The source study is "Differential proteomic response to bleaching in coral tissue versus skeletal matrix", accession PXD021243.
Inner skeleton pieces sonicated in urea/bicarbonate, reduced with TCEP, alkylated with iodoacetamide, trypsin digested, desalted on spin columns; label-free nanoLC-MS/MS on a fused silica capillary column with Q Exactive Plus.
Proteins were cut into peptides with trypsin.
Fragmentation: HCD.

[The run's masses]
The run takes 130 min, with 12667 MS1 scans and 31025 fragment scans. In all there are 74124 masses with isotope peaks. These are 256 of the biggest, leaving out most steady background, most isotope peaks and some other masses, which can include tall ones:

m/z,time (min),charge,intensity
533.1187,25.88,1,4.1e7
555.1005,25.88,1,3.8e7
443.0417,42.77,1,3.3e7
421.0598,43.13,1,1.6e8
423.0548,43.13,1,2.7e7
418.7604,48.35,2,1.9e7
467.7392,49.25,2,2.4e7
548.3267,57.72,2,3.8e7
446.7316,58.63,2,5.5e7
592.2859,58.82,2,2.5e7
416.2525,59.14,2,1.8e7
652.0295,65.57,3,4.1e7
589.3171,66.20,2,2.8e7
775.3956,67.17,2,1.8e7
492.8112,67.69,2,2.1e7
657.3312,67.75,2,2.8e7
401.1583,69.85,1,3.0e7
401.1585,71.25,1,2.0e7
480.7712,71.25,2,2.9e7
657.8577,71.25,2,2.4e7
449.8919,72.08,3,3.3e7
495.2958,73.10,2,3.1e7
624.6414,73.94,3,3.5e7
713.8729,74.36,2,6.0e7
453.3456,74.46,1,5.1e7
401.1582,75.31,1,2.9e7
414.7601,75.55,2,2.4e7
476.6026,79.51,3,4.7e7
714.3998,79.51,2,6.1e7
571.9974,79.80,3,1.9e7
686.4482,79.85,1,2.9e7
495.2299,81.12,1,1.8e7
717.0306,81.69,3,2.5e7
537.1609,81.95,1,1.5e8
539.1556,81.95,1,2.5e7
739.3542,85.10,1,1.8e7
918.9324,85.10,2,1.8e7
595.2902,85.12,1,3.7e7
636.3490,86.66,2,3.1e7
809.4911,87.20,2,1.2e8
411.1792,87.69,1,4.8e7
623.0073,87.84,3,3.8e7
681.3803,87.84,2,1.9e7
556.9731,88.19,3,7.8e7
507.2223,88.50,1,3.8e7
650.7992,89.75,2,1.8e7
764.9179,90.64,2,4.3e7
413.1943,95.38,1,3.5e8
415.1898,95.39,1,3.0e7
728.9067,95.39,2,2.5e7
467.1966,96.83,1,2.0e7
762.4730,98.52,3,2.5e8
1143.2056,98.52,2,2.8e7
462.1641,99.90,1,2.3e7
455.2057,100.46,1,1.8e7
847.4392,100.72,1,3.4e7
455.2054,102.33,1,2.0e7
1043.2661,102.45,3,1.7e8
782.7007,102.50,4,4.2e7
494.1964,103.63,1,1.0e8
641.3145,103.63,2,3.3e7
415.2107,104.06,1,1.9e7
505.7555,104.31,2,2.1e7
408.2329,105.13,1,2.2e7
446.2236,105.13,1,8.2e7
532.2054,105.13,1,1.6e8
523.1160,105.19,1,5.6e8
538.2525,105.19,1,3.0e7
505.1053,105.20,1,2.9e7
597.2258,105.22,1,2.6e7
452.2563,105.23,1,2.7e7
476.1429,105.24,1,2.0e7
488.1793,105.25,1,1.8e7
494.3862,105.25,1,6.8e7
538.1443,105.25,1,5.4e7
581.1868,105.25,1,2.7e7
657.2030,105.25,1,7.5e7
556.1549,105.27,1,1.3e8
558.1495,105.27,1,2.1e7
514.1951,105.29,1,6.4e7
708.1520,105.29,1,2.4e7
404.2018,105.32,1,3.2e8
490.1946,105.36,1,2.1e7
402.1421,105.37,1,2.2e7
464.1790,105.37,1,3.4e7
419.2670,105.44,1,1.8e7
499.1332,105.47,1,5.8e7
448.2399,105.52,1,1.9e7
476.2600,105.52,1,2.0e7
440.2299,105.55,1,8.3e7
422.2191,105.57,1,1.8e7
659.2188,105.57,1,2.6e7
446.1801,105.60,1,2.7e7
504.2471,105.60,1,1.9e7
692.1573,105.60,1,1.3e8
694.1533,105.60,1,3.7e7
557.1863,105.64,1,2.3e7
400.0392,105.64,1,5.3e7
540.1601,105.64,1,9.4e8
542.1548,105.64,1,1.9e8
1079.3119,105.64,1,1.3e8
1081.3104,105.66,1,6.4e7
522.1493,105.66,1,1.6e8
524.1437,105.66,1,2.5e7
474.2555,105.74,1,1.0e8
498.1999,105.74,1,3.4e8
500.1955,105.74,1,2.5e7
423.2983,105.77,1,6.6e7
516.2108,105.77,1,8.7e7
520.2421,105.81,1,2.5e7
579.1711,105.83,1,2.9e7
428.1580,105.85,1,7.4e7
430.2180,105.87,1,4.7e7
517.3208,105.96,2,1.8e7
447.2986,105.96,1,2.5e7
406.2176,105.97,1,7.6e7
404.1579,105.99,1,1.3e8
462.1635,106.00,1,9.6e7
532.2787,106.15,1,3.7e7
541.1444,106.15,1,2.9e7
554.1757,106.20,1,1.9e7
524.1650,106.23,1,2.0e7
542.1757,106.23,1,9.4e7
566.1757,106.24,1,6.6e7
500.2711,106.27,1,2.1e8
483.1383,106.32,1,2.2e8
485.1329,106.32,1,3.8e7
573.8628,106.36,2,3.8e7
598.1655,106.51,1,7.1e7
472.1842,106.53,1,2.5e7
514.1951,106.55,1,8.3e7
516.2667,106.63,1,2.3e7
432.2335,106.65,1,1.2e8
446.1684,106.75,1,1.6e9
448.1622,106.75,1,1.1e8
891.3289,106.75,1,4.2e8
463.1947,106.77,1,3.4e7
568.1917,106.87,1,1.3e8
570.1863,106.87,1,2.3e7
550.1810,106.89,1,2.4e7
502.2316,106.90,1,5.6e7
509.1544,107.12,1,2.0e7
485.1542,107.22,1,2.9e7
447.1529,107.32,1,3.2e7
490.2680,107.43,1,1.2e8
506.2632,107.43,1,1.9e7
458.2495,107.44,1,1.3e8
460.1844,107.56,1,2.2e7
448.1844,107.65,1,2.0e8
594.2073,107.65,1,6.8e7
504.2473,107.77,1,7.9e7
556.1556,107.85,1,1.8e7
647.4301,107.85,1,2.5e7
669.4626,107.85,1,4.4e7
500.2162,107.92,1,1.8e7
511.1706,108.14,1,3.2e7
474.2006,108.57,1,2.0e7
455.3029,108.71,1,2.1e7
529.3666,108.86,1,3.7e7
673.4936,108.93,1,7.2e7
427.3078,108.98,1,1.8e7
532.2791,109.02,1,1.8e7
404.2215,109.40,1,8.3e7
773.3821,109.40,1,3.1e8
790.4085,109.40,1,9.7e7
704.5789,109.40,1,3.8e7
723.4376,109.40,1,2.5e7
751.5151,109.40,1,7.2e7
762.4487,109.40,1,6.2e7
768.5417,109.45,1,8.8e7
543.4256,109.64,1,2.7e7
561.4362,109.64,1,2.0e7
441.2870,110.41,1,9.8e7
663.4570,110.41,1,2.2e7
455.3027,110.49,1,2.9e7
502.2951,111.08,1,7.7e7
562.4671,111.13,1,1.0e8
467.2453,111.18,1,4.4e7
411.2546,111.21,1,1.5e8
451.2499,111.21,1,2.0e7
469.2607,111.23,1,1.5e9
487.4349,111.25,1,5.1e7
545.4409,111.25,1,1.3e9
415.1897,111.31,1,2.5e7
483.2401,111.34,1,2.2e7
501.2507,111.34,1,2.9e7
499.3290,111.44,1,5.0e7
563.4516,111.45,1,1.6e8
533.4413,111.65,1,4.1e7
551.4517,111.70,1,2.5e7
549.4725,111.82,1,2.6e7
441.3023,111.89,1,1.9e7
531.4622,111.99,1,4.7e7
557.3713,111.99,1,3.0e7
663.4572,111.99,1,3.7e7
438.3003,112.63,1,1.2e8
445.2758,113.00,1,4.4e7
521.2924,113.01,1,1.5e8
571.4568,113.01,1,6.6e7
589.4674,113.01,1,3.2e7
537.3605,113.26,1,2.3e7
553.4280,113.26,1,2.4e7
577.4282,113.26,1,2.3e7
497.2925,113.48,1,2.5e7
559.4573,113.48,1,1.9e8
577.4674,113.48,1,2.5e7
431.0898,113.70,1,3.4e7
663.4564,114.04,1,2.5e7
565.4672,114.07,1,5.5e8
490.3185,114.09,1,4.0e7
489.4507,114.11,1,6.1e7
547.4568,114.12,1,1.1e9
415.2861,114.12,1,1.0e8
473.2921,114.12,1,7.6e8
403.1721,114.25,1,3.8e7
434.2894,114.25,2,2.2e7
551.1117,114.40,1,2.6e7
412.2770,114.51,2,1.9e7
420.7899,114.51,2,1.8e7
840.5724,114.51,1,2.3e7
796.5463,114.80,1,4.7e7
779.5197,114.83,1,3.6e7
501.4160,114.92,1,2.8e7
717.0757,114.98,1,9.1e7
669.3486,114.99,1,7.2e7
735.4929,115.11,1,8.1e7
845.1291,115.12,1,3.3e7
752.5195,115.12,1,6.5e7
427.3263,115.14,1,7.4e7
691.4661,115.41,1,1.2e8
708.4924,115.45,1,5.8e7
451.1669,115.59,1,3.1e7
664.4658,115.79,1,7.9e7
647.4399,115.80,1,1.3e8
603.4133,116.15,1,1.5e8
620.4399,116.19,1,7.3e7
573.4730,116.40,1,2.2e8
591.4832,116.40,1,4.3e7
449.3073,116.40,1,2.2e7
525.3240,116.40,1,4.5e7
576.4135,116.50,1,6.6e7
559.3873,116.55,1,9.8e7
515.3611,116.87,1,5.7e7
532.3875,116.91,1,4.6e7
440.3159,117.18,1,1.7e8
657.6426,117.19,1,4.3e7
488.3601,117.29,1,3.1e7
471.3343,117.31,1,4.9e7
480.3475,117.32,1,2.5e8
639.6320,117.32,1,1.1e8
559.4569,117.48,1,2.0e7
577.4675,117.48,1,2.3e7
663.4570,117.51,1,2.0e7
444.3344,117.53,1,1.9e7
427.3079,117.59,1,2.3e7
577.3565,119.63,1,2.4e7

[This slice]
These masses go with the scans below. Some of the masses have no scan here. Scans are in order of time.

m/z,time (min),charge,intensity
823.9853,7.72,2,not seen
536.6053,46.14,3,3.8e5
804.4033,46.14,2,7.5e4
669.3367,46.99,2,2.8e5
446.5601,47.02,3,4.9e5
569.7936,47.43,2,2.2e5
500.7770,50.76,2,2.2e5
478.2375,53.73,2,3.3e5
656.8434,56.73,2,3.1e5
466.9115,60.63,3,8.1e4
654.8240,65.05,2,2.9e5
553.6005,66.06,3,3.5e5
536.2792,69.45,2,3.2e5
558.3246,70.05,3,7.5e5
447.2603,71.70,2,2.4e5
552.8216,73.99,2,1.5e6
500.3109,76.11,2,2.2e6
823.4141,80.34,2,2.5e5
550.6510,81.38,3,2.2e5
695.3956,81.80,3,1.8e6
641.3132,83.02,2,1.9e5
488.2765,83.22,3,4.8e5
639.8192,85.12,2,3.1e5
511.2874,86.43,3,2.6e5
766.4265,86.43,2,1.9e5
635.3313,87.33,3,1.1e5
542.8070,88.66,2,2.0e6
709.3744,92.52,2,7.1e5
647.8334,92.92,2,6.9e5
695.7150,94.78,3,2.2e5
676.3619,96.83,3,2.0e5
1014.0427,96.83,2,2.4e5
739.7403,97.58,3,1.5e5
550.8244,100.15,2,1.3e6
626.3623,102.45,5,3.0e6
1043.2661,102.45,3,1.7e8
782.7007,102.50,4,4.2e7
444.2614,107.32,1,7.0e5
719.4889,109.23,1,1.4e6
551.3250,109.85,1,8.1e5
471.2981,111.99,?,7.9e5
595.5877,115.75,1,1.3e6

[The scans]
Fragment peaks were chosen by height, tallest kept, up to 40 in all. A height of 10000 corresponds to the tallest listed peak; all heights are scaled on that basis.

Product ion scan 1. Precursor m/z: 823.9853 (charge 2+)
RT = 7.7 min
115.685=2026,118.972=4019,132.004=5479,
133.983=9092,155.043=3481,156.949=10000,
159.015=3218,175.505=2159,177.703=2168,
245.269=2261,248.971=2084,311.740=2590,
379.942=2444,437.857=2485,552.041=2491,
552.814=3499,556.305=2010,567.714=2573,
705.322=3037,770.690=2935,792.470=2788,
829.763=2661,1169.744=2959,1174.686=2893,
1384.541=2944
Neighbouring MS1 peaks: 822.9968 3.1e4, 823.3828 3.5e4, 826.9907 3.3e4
Best hit: unknown

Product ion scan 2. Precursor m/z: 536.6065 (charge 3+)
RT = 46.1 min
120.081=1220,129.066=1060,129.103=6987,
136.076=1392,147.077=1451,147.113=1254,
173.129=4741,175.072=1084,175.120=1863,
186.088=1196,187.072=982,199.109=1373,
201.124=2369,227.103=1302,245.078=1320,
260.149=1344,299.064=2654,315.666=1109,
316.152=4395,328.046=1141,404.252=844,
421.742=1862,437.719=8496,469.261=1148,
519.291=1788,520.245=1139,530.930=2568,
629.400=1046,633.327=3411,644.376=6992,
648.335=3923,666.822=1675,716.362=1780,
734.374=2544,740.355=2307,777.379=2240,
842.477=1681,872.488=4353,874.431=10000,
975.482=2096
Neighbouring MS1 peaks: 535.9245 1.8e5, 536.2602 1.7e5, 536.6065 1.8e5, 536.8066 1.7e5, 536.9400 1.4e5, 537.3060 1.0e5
Best hit: KFDELTPEESKER - 0.99
Annotation: 175.120: y1 +R | 519.291: y4 +SKE | 260.149: y4++ | 648.335: y5 +E | 777.379: y6 +E | 874.431: y7 +P | 437.719: y7++ | 975.482: y8 +T | 666.822: y11++ +DEL | 740.355: y12++ +F | 520.245: b4 | 633.327: b5 +L | 734.374: b6 +T | 315.666: y5-H2O++ | 716.362: b6-H2O | 530.930: precursor-NH3+++ | 199.109: int TP | 227.103: int PE | 245.078: int DE | 120.081: imm. F

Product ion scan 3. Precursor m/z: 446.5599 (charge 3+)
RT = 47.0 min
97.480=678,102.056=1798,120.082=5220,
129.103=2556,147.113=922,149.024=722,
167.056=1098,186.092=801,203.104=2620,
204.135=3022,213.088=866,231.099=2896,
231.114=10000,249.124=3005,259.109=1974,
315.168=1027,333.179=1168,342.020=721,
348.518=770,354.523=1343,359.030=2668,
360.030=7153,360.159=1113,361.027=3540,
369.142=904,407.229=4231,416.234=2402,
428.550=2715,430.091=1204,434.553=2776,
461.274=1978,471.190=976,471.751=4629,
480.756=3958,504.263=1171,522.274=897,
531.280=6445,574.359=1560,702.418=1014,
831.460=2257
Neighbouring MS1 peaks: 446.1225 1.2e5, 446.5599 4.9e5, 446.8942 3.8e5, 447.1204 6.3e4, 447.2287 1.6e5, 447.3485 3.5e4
Best hit: EFTEEQLKEGK - 0.99
Annotation: 147.113: y1 +K | 204.135: y2 +G | 333.179: y3 +E | 461.274: y4 +K | 574.359: y5 +L | 702.418: y6 +Q | 831.460: y7 +E | 416.234: y7++ | 480.756: y8++ +E | 531.280: y9++ +T | 354.523: y9+++ | 129.103: y1-H2O | 315.168: y3-H2O | 407.229: y7-H2O++ | 471.751: y8-H2O++ | 522.274: y9-H2O++ | 259.109: b2-H2O | 360.159: b3-H2O | 102.056: a1 | 249.124: a2 | 203.104: int TE-CO | 213.088: int TE-H2O | 231.099: int TE | 120.082: imm. F

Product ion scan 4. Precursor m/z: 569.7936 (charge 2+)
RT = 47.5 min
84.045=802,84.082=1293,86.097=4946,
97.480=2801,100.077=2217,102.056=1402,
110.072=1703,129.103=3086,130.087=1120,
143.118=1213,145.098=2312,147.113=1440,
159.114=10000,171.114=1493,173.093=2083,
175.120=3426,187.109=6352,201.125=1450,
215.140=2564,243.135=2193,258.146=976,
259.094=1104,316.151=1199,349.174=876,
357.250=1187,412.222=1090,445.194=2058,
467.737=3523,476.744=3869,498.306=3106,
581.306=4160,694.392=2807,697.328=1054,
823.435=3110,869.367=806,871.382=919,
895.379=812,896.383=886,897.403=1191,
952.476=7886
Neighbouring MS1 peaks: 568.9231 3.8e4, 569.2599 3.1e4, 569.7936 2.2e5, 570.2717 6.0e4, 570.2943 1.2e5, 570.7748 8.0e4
Best hit: SVEEIYKDR - 0.99
Annotation: 175.120: y1 +R | 581.306: y4 +YKD | 694.392: y5 +I | 823.435: y6 +E | 412.222: y6++ | 952.476: y7 +E | 476.744: y7++ | 187.109: b2 +SV | 316.151: b3 +E | 445.194: b4 +E | 467.737: y7-H2O++ | 159.114: a2 | 215.140: int EI-CO | 243.135: int EI | 259.094: int EE | 84.045: imm. E-H2O | 84.082: imm. K-NH3 | 86.097: imm. L/I | 102.056: imm. E

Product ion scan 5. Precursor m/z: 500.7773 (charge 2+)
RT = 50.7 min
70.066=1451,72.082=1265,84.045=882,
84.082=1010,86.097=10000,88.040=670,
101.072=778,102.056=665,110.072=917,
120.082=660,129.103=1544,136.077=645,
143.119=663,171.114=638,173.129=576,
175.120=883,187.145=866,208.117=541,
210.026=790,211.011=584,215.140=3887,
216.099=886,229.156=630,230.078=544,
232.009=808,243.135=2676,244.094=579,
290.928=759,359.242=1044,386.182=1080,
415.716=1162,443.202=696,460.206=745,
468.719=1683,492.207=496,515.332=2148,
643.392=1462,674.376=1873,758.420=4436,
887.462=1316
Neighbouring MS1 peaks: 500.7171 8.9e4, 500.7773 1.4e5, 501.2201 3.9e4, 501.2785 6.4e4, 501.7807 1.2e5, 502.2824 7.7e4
Best hit: LEDQGVALR - 0.99
Annotation: 175.120: y1 +R | 359.242: y3 +AL | 515.332: y5 +GV | 643.392: y6 +Q | 758.420: y7 +D | 887.462: y8 +E | 243.135: b2 +LE | 215.140: a2 | 143.119: int VA-CO | 171.114: int VA | 216.099: int DQ-CO | 244.094: int DQ | 72.082: imm. V | 84.045: imm. E-H2O | 86.097: imm. L/I | 88.040: imm. D | 101.072: imm. Q | 102.056: imm. E

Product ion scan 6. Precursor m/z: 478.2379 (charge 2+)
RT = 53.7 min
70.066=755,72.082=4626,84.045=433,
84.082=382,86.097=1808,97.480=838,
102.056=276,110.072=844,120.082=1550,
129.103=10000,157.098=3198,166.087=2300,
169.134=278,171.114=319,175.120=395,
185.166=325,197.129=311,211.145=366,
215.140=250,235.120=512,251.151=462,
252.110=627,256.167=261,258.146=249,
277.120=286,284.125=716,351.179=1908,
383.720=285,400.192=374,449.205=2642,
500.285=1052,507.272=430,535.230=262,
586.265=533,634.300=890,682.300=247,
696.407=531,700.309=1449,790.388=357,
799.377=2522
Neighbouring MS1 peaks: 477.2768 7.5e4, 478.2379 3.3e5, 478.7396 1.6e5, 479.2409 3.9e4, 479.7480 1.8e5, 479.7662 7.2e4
Best hit: GVVNHPGEF - 0.99
Annotation: 166.087: y1 +F | 449.205: y4 +PGE | 586.265: y5 +H | 700.309: y6 +N | 799.377: y7 +V | 400.192: y7++ | 157.098: b2 +GV | 256.167: b3 +V | 507.272: b5 +NH | 790.388: b8 +PGE | 277.120: y2-H2O | 682.300: y6-H2O | 129.103: a2 | 235.120: int HP | 252.110: int NH | 284.125: int PGE | 351.179: int VNH | 70.066: imm. P | 72.082: imm. V | 84.045: imm. E-H2O | 102.056: imm. E | 110.072: imm. H | 120.082: imm. F

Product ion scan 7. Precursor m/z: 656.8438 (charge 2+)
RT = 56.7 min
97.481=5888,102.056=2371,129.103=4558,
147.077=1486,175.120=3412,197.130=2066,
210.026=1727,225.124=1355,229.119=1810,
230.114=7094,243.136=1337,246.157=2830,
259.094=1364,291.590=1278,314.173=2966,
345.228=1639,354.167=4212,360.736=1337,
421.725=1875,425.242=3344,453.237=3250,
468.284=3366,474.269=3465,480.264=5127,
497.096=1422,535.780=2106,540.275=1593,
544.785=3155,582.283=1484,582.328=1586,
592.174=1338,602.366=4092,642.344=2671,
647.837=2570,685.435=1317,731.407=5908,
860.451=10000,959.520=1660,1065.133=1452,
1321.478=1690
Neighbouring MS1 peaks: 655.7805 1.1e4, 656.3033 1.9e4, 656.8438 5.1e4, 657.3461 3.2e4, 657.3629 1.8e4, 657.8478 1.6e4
Best hit: [-17.0265]-QIEVEEKEVAR - 0.99
Annotation: 175.120: y1 +R | 246.157: y2 +A | 345.228: y3 +V | 474.269: y4 +E | 602.366: y5 +K | 731.407: y6 +E | 860.451: y7 +E | 959.520: y8 +V | 480.264: y8++ | 544.785: y9++ +E | 225.124: b2 +[-17.0265]-QI | 354.167: b3 +E | 453.237: b4 +V | 582.283: b5 +E | 421.725: y7-H2O++ | 535.780: y9-H2O++ | 197.130: a2 | 425.242: a4 | 647.837: precursor-H2O++ | 229.119: int EV | 243.136: int IE | 259.094: int EE | 102.056: imm. E

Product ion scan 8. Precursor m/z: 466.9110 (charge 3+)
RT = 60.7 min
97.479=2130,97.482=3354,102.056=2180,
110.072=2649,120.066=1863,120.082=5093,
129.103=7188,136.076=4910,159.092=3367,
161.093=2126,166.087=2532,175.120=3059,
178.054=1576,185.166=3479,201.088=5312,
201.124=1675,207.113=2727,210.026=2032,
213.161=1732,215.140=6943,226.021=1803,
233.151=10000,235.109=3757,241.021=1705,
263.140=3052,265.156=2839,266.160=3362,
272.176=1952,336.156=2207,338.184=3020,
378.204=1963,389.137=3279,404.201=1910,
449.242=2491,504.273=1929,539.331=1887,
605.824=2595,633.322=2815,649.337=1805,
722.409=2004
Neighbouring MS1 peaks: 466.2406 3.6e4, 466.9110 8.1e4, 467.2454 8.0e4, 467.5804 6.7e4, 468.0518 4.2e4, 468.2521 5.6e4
Best hit: TSWQDLKDHLR - 0.90
Annotation: 175.120: y1 +R | 605.824: y9++ | 649.337: y10++ +S | 504.273: y8-NH3++ | 161.093: a2 | 110.072: imm. H | 159.092: imm. W

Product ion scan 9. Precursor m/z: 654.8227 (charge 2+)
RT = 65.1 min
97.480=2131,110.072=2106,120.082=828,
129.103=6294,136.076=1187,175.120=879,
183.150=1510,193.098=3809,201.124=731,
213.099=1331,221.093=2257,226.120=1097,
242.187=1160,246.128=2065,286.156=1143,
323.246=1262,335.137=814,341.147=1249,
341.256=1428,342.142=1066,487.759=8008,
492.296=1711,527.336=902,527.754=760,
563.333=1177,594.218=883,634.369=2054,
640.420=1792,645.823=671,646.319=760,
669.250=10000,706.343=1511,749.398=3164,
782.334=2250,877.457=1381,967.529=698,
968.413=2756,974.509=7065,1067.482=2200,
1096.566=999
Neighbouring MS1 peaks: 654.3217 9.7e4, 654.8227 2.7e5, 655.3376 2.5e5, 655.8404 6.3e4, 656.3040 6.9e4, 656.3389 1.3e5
Best hit: GYNPQDAAGFIR - 0.99
Annotation: 175.120: y1 +R | 492.296: y4 +GFI | 563.333: y5 +A | 634.369: y6 +A | 749.398: y7 +D | 877.457: y8 +Q | 974.509: y9 +P | 487.759: y9++ | 221.093: b2 +GY | 335.137: b3 +N | 193.098: a2 | 645.823: precursor-H2O++ | 226.120: int PQ | 341.147: int PQD | 120.082: imm. F | 136.076: imm. Y | 646.319: precursor-H2O++ isotope

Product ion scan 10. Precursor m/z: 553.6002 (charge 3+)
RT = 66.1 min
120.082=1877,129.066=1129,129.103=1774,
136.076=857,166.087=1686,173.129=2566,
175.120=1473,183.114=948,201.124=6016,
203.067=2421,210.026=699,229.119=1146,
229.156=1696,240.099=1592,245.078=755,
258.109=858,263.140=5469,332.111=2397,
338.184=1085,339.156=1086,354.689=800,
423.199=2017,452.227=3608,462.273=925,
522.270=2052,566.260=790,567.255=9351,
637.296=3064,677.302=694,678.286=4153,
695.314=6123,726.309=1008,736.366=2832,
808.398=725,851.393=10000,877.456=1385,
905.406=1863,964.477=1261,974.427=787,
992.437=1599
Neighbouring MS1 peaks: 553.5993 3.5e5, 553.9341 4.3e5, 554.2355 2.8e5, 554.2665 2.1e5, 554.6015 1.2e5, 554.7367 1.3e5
Best hit: DGLHVDVDLQDNYR - 0.99
Annotation: 175.120: y1 +R | 338.184: y2 +Y | 452.227: y3 +N | 567.255: y4 +D | 695.314: y5 +Q | 808.398: y6 +L | 423.199: b4 | 522.270: b5 +V | 637.296: b6 +D | 736.366: b7 +V | 851.393: b8 +D | 964.477: b9 +L | 677.302: y5-H2O | 678.286: y5-NH3 | 339.156: y5-H2O++ | 201.124: int DL-CO | 229.119: int DL | 136.076: imm. Y

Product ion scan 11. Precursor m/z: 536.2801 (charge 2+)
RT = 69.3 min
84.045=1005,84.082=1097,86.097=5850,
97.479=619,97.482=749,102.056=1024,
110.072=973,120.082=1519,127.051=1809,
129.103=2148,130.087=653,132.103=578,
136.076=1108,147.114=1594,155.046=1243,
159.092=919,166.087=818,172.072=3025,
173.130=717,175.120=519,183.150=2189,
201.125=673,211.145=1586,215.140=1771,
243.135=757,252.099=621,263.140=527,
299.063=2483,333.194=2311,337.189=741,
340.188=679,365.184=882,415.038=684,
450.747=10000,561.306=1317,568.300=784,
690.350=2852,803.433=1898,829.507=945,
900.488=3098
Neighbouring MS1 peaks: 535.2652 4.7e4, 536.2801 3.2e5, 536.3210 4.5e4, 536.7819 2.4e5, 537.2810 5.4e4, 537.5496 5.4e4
Best hit: not identified

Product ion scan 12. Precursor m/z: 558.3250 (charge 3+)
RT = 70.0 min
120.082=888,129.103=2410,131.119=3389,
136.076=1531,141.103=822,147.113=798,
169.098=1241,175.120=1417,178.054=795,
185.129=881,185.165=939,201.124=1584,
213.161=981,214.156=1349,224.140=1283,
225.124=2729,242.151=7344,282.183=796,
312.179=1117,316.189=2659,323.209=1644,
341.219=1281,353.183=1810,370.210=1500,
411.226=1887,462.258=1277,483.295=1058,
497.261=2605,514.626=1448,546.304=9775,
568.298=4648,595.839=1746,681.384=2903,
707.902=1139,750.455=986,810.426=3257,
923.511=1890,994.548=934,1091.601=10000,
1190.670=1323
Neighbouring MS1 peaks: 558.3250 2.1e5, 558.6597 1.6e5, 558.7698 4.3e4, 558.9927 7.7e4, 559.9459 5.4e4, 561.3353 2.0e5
Best hit: IQQIVPALELANAHR - 0.99
Annotation: 175.120: y1 +R | 312.179: y2 +H | 497.261: y4 +NA | 568.298: y5 +A | 681.384: y6 +L | 810.426: y7 +E | 923.511: y8 +L | 462.258: y8++ | 994.548: y9 +A | 1091.601: y10 +P | 546.304: y10++ | 1190.670: y11 +V | 595.839: y11++ | 242.151: b2 +IQ | 370.210: b3 +Q | 483.295: b4 +I | 750.455: b7 +VPA | 707.902: y13-NH3++ | 224.140: b2-H2O | 225.124: b2-NH3 | 353.183: b3-NH3 | 214.156: a2 | 141.103: int PA-CO | 169.098: int PA | 185.129: int AL | 185.165: int IV-CO | 213.161: int IV | 282.183: int PAL | 341.219: int QIV | 411.226: int PALE

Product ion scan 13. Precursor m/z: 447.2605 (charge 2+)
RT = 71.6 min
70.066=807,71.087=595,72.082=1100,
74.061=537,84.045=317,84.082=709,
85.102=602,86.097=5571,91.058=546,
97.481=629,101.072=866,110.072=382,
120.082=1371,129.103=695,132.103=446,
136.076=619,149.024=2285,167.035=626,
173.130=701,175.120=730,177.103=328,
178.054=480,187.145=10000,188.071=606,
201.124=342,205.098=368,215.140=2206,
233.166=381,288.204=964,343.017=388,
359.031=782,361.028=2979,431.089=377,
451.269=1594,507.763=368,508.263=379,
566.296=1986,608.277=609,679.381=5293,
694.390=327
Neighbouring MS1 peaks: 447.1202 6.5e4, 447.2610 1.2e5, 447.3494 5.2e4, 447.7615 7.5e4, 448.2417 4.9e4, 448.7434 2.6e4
Best hit: TILDLYR - 0.50; or ITLYDIR - 0.40
Different peptides fit this precursor.
Annotation (best match): 175.120: y1 +R | 451.269: y3 +LY | 566.296: y4 +D | 679.381: y5 +L | 215.140: b2 +TI | 74.061: a1 | 187.145: a2 | 86.097: imm. L/I | 136.076: imm. Y

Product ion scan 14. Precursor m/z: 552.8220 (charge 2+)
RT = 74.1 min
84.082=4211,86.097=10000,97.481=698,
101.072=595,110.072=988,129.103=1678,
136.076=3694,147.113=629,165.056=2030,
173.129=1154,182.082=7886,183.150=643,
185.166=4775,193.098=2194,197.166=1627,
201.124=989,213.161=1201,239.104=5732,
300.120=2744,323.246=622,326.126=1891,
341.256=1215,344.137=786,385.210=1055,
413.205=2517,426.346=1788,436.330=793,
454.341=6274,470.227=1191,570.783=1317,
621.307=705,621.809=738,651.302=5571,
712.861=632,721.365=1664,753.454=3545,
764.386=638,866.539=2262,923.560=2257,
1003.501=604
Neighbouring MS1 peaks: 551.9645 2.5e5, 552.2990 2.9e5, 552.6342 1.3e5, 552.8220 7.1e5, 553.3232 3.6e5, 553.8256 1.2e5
Best hit: KLVVPSELGY - 0.75
Annotation: 182.082: y1 +Y | 239.104: y2 +G | 764.386: y7 | 341.256: b3 +KLV | 753.454: b7 | 866.539: b8 +L | 923.560: b9 +G | 323.246: b3-H2O | 185.166: int LV-CO | 213.161: int LV | 413.205: int VPSE | 84.082: imm. K-NH3 | 86.097: imm. L/I | 136.076: imm. Y

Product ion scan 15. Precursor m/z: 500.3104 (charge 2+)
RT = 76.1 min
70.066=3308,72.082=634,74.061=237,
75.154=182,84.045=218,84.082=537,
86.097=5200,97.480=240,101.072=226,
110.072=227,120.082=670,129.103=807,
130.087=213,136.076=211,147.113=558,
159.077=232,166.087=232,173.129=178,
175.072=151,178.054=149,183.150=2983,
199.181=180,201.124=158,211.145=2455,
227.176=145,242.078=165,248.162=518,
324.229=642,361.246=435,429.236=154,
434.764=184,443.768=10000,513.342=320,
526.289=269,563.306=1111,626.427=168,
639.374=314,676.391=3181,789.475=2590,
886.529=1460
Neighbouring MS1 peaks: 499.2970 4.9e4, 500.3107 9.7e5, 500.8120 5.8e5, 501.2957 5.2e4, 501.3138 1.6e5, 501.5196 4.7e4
Best hit: IPLLSDITK - 0.99
Annotation: 147.113: y1 +K | 248.162: y2 +T | 361.246: y3 +I | 563.306: y5 +SD | 676.391: y6 +L | 789.475: y7 +L | 886.529: y8 +P | 443.768: y8++ | 211.145: b2 +IP | 324.229: b3 +L | 639.374: b6 +LSD | 129.103: y1-H2O | 130.087: y1-NH3 | 434.764: y8-H2O++ | 183.150: a2 | 173.129: int LS-CO | 199.181: int LL-CO | 201.124: int LS | 227.176: int LL | 429.236: int LLSD | 526.289: int PLLSD | 70.066: imm. P | 74.061: imm. T | 84.082: imm. K-NH3 | 86.097: imm. L/I

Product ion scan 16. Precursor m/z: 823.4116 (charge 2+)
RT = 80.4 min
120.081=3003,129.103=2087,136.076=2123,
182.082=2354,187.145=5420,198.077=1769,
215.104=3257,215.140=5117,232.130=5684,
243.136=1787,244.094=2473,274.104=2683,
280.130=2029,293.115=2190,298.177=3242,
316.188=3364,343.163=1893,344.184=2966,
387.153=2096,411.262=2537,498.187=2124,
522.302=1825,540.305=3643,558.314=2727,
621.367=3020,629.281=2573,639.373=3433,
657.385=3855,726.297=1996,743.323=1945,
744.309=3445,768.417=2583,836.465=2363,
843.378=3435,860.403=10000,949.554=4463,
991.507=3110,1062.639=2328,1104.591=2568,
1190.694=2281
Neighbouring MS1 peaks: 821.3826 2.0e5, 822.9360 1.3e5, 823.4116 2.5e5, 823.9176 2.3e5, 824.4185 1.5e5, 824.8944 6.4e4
Best hit: TITLEVEPSDSIENV - 0.45; or TITLEVEPSDSLENV - 0.45
The I/L forms fit the peaks equally well.
Annotation (best match): 232.130: y2 +NV | 860.403: y8 | 215.140: b2 +TI | 316.188: b3 +T | 558.314: b5 +LE | 657.385: b6 +V | 215.104: y2-NH3 | 343.163: y3-H2O | 843.378: y8-NH3 | 298.177: b3-H2O | 411.262: b4-H2O | 540.305: b5-H2O | 639.373: b6-H2O | 768.417: b7-H2O | 187.145: a2 | 243.136: int LE | 244.094: int EN | 344.184: int TLE | 387.153: int PSDS | 629.281: int PSDSIE

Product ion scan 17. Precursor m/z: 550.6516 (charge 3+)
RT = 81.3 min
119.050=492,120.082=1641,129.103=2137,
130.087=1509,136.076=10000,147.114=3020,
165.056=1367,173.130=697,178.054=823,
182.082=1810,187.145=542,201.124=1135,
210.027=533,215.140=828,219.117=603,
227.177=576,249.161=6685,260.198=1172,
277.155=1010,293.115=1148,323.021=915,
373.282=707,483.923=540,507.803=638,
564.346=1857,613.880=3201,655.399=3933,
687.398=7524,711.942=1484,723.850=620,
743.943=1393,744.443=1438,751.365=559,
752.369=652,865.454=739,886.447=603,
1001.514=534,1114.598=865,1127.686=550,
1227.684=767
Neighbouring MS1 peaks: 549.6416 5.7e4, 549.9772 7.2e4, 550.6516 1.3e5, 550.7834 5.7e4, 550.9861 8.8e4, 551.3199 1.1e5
Best hit: YLM[+15.9949]VLQLREDLLK - 0.99
Annotation: 147.114: y1 +K | 260.198: y2 +L | 373.282: y3 +L | 187.145: y3++ | 507.803: y8++ | 1127.686: y9 +L | 564.346: y9++ | 613.880: y10++ +V | 687.398: y11++ +M[+15.9949] | 743.943: y12++ +L | 277.155: b2 +YL | 129.103: y1-H2O | 130.087: y1-NH3 | 655.399: y11-CH4SO++ | 711.942: y12-CH4SO++ | 249.161: a2 | 227.177: int LL | 136.076: imm. Y | 744.443: y12++ isotope

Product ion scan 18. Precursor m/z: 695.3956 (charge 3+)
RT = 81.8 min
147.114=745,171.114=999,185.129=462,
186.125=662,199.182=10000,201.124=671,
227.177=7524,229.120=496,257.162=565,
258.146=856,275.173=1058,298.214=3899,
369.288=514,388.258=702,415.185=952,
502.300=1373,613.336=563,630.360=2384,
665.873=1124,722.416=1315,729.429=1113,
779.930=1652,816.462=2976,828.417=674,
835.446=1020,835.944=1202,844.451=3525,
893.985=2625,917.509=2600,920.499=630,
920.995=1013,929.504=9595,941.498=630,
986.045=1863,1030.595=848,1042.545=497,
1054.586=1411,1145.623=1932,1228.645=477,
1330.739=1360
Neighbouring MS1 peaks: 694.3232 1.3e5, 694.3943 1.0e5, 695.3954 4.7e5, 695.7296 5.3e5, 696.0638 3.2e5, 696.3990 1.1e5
Best hit: LLALEDVGKDLTSVQNLQK - 0.99
Annotation: 147.114: y1 +K | 275.173: y2 +Q | 388.258: y3 +L | 502.300: y4 +N | 630.360: y5 +Q | 729.429: y6 +V | 816.462: y7 +S | 917.509: y8 +T | 1030.595: y9 +L | 1145.623: y10 +D | 1330.739: y12 +GK | 665.873: y12++ | 893.985: y16++ | 929.504: y17++ +A | 986.045: y18++ +L | 227.177: b2 +LL | 298.214: b3 +A | 1054.586: b10 | 257.162: y2-H2O | 258.146: y2-NH3 | 613.336: y5-NH3 | 920.499: y17-H2O++ | 920.995: y17-NH3++ | 199.182: a2 | 185.129: int LA | 186.125: int GK | 201.124: int DL-CO | 229.120: int DL

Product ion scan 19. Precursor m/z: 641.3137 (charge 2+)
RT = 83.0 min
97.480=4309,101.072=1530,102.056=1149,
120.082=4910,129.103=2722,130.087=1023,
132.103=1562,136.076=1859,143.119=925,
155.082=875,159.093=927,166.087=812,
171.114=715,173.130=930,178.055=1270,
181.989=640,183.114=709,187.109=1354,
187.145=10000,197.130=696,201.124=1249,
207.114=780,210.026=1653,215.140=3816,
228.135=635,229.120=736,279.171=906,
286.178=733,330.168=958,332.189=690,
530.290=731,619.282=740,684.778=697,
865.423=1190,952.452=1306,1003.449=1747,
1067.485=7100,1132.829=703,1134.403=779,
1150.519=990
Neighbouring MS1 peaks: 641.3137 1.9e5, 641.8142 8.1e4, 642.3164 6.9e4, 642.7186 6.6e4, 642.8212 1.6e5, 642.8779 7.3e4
Best hit: TLDSWRDEFL - 0.99
Annotation: 132.103: y1 +L | 279.171: y2 +F | 865.423: y6 | 952.452: y7 +S | 1067.485: y8 +D | 215.140: b2 +TL | 330.168: b3 +D | 1003.449: b8 | 1150.519: b9 +F | 197.130: b2-H2O | 187.145: a2 | 201.124: int LD-CO | 229.120: int LD | 102.056: imm. E | 120.082: imm. F | 159.093: imm. W

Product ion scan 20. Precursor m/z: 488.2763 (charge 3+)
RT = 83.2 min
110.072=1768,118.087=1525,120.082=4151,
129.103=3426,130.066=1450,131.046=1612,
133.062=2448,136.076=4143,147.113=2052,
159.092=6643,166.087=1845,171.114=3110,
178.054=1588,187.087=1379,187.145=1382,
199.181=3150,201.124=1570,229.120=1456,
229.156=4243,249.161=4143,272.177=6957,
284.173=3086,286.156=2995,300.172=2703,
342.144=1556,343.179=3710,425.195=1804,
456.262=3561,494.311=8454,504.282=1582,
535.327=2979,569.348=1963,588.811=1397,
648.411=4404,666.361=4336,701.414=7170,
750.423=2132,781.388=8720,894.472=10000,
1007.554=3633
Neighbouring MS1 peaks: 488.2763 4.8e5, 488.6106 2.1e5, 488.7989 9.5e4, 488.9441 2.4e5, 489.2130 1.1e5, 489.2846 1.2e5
Best hit: LGVWILDGDPLHK - 0.99
Annotation: 147.113: y1 +K | 284.173: y2 +H | 494.311: y4 +PL | 666.361: y6 +GD | 781.388: y7 +D | 894.472: y8 +L | 1007.554: y9 +I | 504.282: y9++ | 171.114: b2 +LG | 456.262: b4 +VW | 569.348: b5 +I | 129.103: y1-H2O | 588.811: y10-NH3++ | 201.124: int LD-CO | 229.120: int LD | 272.177: int WI-CO | 286.156: int VW | 300.172: int WI | 343.179: int GVW | 110.072: imm. H | 159.092: imm. W

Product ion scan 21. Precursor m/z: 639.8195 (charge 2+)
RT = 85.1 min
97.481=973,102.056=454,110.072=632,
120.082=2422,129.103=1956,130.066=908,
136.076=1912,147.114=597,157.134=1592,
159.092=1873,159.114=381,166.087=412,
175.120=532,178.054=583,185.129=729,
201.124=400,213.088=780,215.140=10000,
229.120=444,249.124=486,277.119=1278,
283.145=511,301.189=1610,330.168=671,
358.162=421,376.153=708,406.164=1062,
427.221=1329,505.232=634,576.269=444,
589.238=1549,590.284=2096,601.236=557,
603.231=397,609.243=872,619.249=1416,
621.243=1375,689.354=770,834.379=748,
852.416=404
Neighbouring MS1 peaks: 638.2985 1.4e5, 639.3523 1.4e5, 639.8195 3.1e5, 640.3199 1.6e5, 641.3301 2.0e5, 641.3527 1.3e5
Best hit: AIFEEVYPDPV - 0.99
Annotation: 215.140: y2 +PV | 330.168: y3 +D | 427.221: y4 +P | 185.129: b2 +AI | 590.284: b5 +FEE | 689.354: b6 +V | 852.416: b7 +Y | 157.134: a2 | 201.124: int EV-CO | 213.088: int PD | 229.120: int EV | 249.124: int FE-CO | 277.119: int FE | 358.162: int EEV | 376.153: int YPD | 406.164: int FEE | 505.232: int FEEV | 102.056: imm. E | 120.082: imm. F | 136.076: imm. Y

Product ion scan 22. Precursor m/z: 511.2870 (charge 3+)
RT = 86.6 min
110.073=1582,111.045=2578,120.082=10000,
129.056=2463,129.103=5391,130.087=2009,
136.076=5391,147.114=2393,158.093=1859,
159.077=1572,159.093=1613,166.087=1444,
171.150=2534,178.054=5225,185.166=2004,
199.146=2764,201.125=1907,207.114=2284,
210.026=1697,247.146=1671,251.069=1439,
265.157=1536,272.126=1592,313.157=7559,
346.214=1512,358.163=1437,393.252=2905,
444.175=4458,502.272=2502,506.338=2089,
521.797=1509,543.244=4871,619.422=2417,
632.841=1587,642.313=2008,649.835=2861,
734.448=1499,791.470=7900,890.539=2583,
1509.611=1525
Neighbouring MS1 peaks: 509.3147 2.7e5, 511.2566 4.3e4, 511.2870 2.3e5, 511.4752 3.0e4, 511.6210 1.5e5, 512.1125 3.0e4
Best hit: NAEEVVVGDIIFVK - 0.99
Annotation: 147.114: y1 +K | 393.252: y3 +FV | 506.338: y4 +I | 619.422: y5 +I | 734.448: y6 +D | 791.470: y7 +G | 890.539: y8 +V | 444.175: b4 | 543.244: b5 +V | 642.313: b6 +V | 129.103: y1-H2O | 130.087: y1-NH3 | 158.093: a2 | 171.150: int VV-CO | 199.146: int VV | 247.146: int FV | 272.126: int VGD | 358.163: int EEV | 120.082: imm. F

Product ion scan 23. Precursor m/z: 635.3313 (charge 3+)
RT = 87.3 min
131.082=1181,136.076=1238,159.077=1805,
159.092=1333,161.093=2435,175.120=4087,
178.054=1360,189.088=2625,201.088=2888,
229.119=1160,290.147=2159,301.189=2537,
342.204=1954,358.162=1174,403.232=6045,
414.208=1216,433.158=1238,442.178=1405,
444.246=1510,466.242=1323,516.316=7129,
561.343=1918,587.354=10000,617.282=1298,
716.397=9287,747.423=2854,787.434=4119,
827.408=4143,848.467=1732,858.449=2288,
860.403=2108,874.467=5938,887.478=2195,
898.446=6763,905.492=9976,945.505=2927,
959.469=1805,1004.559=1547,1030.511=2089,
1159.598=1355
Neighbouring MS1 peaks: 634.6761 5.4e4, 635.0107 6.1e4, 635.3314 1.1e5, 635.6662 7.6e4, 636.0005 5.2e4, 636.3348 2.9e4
Best hit: TSDELAKDVASAEALLDR - 0.99
Annotation: 175.120: y1 +R | 290.147: y2 +D | 403.232: y3 +L | 516.316: y4 +L | 587.354: y5 +A | 716.397: y6 +E | 787.434: y7 +A | 874.467: y8 +S | 945.505: y9 +A | 1159.598: y11 +DV | 858.449: y16++ | 189.088: b2 +TS | 433.158: b4 +DE | 617.282: b6 +LA | 860.403: b8 +KD | 959.469: b9 +V | 1030.511: b10 +A | 161.093: a2 | 131.082: int AS-CO | 159.077: int AS | 201.088: int AE | 229.119: int LD | 342.204: int LLD | 358.162: int DEL

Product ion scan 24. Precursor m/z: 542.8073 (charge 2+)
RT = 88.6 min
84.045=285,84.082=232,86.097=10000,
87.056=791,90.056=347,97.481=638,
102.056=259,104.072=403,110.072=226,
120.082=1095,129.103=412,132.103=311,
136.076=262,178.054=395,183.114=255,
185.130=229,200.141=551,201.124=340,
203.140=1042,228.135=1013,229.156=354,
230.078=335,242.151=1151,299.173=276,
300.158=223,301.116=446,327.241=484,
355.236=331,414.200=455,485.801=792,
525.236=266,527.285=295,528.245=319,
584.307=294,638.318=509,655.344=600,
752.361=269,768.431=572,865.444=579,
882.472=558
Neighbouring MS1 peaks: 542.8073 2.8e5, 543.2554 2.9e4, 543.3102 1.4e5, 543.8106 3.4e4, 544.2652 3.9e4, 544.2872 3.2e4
Best hit: AGLLNDALNLA - 0.99
Annotation: 90.056: y1 +A | 203.140: y2 +L | 242.151: b3 +AGL | 355.236: b4 +L | 584.307: b6 +ND | 655.344: b7 +A | 768.431: b8 +L | 882.472: b9 +N | 185.130: y2-H2O | 299.173: y3-H2O | 300.158: y3-NH3 | 638.318: b7-NH3 | 865.444: b9-NH3 | 327.241: a4 | 200.141: int LN-CO | 228.135: int LN | 230.078: int ND | 301.116: int NDA | 414.200: int LNDA | 86.097: imm. L/I | 87.056: imm. N

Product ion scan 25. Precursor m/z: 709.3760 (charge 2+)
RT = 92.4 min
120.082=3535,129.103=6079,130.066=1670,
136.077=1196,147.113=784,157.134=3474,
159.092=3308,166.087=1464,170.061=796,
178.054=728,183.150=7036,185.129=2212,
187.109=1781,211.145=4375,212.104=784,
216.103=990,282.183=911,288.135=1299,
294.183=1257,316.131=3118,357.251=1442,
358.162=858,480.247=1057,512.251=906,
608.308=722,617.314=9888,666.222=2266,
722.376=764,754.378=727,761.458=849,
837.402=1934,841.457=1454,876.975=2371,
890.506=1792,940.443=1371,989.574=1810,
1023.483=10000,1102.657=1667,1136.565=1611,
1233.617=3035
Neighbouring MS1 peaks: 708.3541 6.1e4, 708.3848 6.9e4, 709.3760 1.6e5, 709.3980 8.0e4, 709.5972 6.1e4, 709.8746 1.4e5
Best hit: LAPIWDELGEKF - 0.99
Annotation: 166.087: y1 +F | 294.183: y2 +K | 480.247: y4 +GE | 722.376: y6 +EL | 837.402: y7 +D | 1023.483: y8 +W | 1136.565: y9 +I | 1233.617: y10 +P | 617.314: y10++ | 185.129: b2 +LA | 282.183: b3 +P | 608.308: y10-H2O++ | 157.134: a2 | 183.150: int PI-CO | 211.145: int PI | 358.162: int DEL | 512.251: int PIWD | 754.378: int PIWDEL | 120.082: imm. F | 159.092: imm. W

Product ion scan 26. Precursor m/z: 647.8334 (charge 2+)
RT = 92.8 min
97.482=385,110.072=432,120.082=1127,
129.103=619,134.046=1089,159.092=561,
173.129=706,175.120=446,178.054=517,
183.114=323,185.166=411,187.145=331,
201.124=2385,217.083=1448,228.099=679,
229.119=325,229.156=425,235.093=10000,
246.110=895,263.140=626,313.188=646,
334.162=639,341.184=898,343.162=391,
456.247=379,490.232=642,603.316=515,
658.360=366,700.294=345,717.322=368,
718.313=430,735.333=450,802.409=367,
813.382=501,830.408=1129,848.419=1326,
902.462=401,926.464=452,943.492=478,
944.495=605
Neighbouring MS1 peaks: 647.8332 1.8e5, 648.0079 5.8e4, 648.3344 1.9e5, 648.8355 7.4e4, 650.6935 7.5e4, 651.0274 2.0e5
Best hit: SGTIFDNILVTD - 0.99
Annotation: 134.046: y1 +D | 235.093: y2 +T | 334.162: y3 +V | 246.110: b3 +SGT | 735.333: b7 | 848.419: b8 +I | 217.083: y2-H2O | 228.099: b3-H2O | 341.184: b4-H2O | 717.322: b7-H2O | 718.313: b7-NH3 | 830.408: b8-H2O | 943.492: b9-H2O | 173.129: int VT-CO | 183.114: int VT-H2O | 201.124: int VT | 343.162: int DNI | 456.247: int DNIL | 490.232: int IFDN | 120.082: imm. F

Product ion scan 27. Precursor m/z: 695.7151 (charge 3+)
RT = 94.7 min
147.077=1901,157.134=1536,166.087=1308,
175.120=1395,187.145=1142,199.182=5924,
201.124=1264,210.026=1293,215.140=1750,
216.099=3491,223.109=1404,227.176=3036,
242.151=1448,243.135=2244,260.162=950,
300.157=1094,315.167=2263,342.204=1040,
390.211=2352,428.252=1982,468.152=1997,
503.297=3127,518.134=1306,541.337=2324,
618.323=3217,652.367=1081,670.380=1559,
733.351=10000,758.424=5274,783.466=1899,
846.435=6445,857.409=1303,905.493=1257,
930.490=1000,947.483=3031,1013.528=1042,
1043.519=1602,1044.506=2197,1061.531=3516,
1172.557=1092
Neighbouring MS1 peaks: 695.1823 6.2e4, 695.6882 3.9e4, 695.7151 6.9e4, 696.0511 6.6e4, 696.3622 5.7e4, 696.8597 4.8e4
Best hit: LISQVLELQNTLDDLSQR - 0.95
Annotation: 175.120: y1 +R | 390.211: y3 +SQ | 503.297: y4 +L | 618.323: y5 +D | 733.351: y6 +D | 846.435: y7 +L | 947.483: y8 +T | 1061.531: y9 +N | 227.176: b2 +LI | 541.337: b5 +SQV | 783.466: b7 +LE | 1043.519: y9-H2O | 1044.506: y9-NH3 | 1172.557: y10-NH3 | 199.182: a2 | 187.145: int TL-CO | 201.124: int IS | 215.140: int TL | 216.099: int SQ | 242.151: int LQ | 243.135: int LE | 315.167: int SQV | 342.204: int VLE | 428.252: int ISQV

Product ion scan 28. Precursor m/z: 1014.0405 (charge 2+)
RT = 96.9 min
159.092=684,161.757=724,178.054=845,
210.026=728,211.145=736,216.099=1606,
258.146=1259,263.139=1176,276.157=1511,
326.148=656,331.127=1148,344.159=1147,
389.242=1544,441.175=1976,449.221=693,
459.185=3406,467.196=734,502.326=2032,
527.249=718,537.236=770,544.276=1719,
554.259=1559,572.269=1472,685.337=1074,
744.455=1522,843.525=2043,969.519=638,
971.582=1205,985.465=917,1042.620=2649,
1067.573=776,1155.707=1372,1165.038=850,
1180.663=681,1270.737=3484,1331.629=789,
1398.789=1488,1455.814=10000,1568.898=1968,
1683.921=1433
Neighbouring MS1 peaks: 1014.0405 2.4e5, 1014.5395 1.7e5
Best hit: AGSQDIGQDLAQVELLIEK - 0.99
Annotation: 276.157: y2 +EK | 389.242: y3 +I | 502.326: y4 +L | 744.455: y6 +EL | 843.525: y7 +V | 971.582: y8 +Q | 1042.620: y9 +A | 1155.707: y10 +L | 1270.737: y11 +D | 1398.789: y12 +Q | 1455.814: y13 +G | 1568.898: y14 +I | 1683.921: y15 +D | 216.099: b3 +AGS | 344.159: b4 +Q | 459.185: b5 +D | 572.269: b6 +I | 985.465: b10 | 258.146: y2-H2O | 969.519: y18-H2O++ | 326.148: b4-H2O | 441.175: b5-H2O | 554.259: b6-H2O | 544.276: a6 | 331.127: int SQD

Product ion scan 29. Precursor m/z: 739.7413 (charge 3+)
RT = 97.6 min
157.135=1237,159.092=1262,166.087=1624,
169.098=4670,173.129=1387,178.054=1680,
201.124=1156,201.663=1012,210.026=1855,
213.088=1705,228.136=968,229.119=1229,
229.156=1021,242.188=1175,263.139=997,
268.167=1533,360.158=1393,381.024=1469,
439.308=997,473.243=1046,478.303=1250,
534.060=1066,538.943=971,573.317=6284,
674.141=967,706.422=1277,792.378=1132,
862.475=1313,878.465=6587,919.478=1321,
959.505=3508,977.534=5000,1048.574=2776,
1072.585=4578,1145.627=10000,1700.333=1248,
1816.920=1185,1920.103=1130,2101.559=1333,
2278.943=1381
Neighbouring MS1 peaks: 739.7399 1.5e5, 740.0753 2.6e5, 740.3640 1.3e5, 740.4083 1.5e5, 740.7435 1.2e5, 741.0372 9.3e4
Best hit: LKPFNPDFIPAVGDIDAFLK - 0.90
Annotation: 478.303: y4 | 706.422: y6 +ID | 878.465: y8 +GD | 977.534: y9 +V | 1048.574: y10 +A | 1145.627: y11 +P | 573.317: y11++ | 242.188: b2 +LK | 959.505: b8 | 1072.585: b9 +I | 169.098: int PA | 201.124: int DI-CO | 213.088: int PD | 228.136: int AVG | 229.119: int DI | 268.167: int PAV | 360.158: int PDF | 473.243: int PDFI

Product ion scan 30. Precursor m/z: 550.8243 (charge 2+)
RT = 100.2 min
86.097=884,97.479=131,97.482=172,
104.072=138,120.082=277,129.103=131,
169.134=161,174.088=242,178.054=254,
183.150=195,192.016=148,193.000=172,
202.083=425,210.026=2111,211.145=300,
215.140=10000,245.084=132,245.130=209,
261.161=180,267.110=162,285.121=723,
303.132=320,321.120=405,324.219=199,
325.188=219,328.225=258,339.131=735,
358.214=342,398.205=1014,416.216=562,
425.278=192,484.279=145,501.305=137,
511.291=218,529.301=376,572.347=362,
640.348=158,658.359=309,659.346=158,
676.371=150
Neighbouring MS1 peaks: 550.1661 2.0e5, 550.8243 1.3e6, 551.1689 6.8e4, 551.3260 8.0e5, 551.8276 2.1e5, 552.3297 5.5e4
Best hit: NSTIIFPLPV - 0.35; or NSTILFPLPV - 0.30; or NSTIIFPIPV - 0.30
The I/L forms fit the peaks equally well.
Annotation (best match): 215.140: y2 +PV | 328.225: y3 +L | 425.278: y4 +P | 572.347: y5 +F | 202.083: b2 +NS | 303.132: b3 +T | 416.216: b4 +I | 529.301: b5 +I | 676.371: b6 +F | 285.121: b3-H2O | 398.205: b4-H2O | 511.291: b5-H2O | 658.359: b6-H2O | 659.346: b6-NH3 | 174.088: a2 | 501.305: a5 | 183.150: int PL-CO | 211.145: int PL | 245.130: int FP | 261.161: int IF | 358.214: int IFP | 86.097: imm. L/I | 120.082: imm. F

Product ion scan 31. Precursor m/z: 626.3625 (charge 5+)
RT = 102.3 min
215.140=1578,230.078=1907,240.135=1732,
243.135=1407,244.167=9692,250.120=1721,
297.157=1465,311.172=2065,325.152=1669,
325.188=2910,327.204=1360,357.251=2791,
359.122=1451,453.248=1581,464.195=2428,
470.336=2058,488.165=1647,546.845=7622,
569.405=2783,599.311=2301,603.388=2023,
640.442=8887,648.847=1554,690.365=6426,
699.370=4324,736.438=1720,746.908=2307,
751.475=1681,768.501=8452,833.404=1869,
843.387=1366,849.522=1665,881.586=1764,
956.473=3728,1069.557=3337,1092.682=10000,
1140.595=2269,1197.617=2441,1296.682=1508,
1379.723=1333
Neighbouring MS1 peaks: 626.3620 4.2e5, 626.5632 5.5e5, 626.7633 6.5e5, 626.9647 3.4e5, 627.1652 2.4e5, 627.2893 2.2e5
Best hit: NDEELNKLLAGVTIAQGGVLPNIQAVLLPK - 0.99
Annotation: 244.167: y2 +PK | 357.251: y3 +L | 470.336: y4 +L | 569.405: y5 +V | 640.442: y6 +A | 768.501: y7 +Q | 881.586: y8 +I | 1092.682: y10 +PN | 546.845: y10++ | 603.388: y11++ +L | 230.078: b2 +ND | 359.122: b3 +E | 488.165: b4 +E | 843.387: b7 +LNK | 956.473: b8 +L | 1069.557: b9 +L | 1140.595: b10 +A | 1197.617: b11 +G | 599.311: b11++ | 1296.682: b12 +V | 648.847: b12++ | 699.370: b13++ +T | 751.475: y7-NH3 | 1379.723: b13-H2O | 690.365: b13-H2O++ | 746.908: b14-H2O++ | 215.140: int TI | 243.135: int EL | 325.188: int LPN | 327.204: int GGVL | 453.248: int PNIQ

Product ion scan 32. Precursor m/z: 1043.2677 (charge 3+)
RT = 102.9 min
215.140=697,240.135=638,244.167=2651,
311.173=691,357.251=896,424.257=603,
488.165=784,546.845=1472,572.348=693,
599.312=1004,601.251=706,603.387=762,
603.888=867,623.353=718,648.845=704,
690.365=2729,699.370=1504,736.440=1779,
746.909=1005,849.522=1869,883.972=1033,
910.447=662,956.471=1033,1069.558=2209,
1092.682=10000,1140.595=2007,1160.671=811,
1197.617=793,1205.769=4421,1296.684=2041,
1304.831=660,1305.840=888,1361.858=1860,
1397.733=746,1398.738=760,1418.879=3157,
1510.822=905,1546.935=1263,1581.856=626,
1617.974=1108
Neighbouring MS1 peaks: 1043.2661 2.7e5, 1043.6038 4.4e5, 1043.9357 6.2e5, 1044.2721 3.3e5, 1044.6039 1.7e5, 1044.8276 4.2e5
The same neutral mass as scan 31, at another charge. Shared peaks include that scan's b12, b12++, b13++, y2, y3, y10, y10++ and y11++.
Best hit: NDEELNKLLAGVTIAQGGVLPNIQAVLLPK - 0.99
Annotation: 244.167: y2 +PK | 357.251: y3 +L | 1092.682: y10 | 546.845: y10++ | 1205.769: y11 +L | 603.387: y11++ | 1304.831: y12 +V | 1361.858: y13 +G | 1418.879: y14 +G | 1546.935: y15 +Q | 1617.974: y16 +A | 488.165: b4 | 601.251: b5 +L | 956.471: b8 +NKL | 1069.558: b9 +L | 1140.595: b10 +A | 1197.617: b11 +G | 599.312: b11++ | 1296.684: b12 +V | 648.845: b12++ | 1397.733: b13 +T | 699.370: b13++ | 1510.822: b14 +I | 1581.856: b15 +A | 883.972: b17++ +QG | 690.365: b13-H2O++ | 746.909: b14-H2O++ | 215.140: int TI | 424.257: int VLPN | 623.353: int PNIQAV | 603.888: y11++ isotope | 1305.840: y12 isotope | 1398.738: b13 isotope

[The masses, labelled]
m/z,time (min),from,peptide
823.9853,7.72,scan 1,unassigned
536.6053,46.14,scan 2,KFDELTPEESKER
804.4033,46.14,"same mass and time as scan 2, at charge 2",KFDELTPEESKER
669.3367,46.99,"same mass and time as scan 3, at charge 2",EFTEEQLKEGK
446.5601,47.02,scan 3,EFTEEQLKEGK
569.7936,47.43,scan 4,SVEEIYKDR
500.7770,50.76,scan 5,LEDQGVALR
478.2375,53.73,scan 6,GVVNHPGEF
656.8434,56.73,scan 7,[-17.0265]-QIEVEEKEVAR
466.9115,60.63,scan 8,TSWQDLKDHLR
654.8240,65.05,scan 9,GYNPQDAAGFIR
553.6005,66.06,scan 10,DGLHVDVDLQDNYR
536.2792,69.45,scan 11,unassigned
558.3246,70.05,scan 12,IQQIVPALELANAHR
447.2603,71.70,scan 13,TILDLYR (only a guess)
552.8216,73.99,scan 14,KLVVPSELGY (uncertain)
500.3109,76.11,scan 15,IPLLSDITK
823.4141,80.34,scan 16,TITLEVEPSDSIENV (I or L uncertain)
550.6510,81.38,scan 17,YLM[+15.9949]VLQLREDLLK
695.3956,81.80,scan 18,LLALEDVGKDLTSVQNLQK
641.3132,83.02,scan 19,TLDSWRDEFL
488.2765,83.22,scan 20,LGVWILDGDPLHK
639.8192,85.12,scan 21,AIFEEVYPDPV
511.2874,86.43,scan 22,NAEEVVVGDIIFVK
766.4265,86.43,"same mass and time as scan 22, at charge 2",NAEEVVVGDIIFVK
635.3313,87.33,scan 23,TSDELAKDVASAEALLDR
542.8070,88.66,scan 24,AGLLNDALNLA
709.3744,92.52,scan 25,LAPIWDELGEKF
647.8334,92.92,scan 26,SGTIFDNILVTD
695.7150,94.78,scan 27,LISQVLELQNTLDDLSQR
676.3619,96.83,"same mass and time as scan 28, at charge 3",AGSQDIGQDLAQVELLIEK
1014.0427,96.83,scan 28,AGSQDIGQDLAQVELLIEK
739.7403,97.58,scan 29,LKPFNPDFIPAVGDIDAFLK
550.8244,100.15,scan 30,NSTIIFPLPV (I or L uncertain)
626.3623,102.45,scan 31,NDEELNKLLAGVTIAQGGVLPNIQAVLLPK
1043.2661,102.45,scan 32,NDEELNKLLAGVTIAQGGVLPNIQAVLLPK
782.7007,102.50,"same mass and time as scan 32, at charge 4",NDEELNKLLAGVTIAQGGVLPNIQAVLLPK
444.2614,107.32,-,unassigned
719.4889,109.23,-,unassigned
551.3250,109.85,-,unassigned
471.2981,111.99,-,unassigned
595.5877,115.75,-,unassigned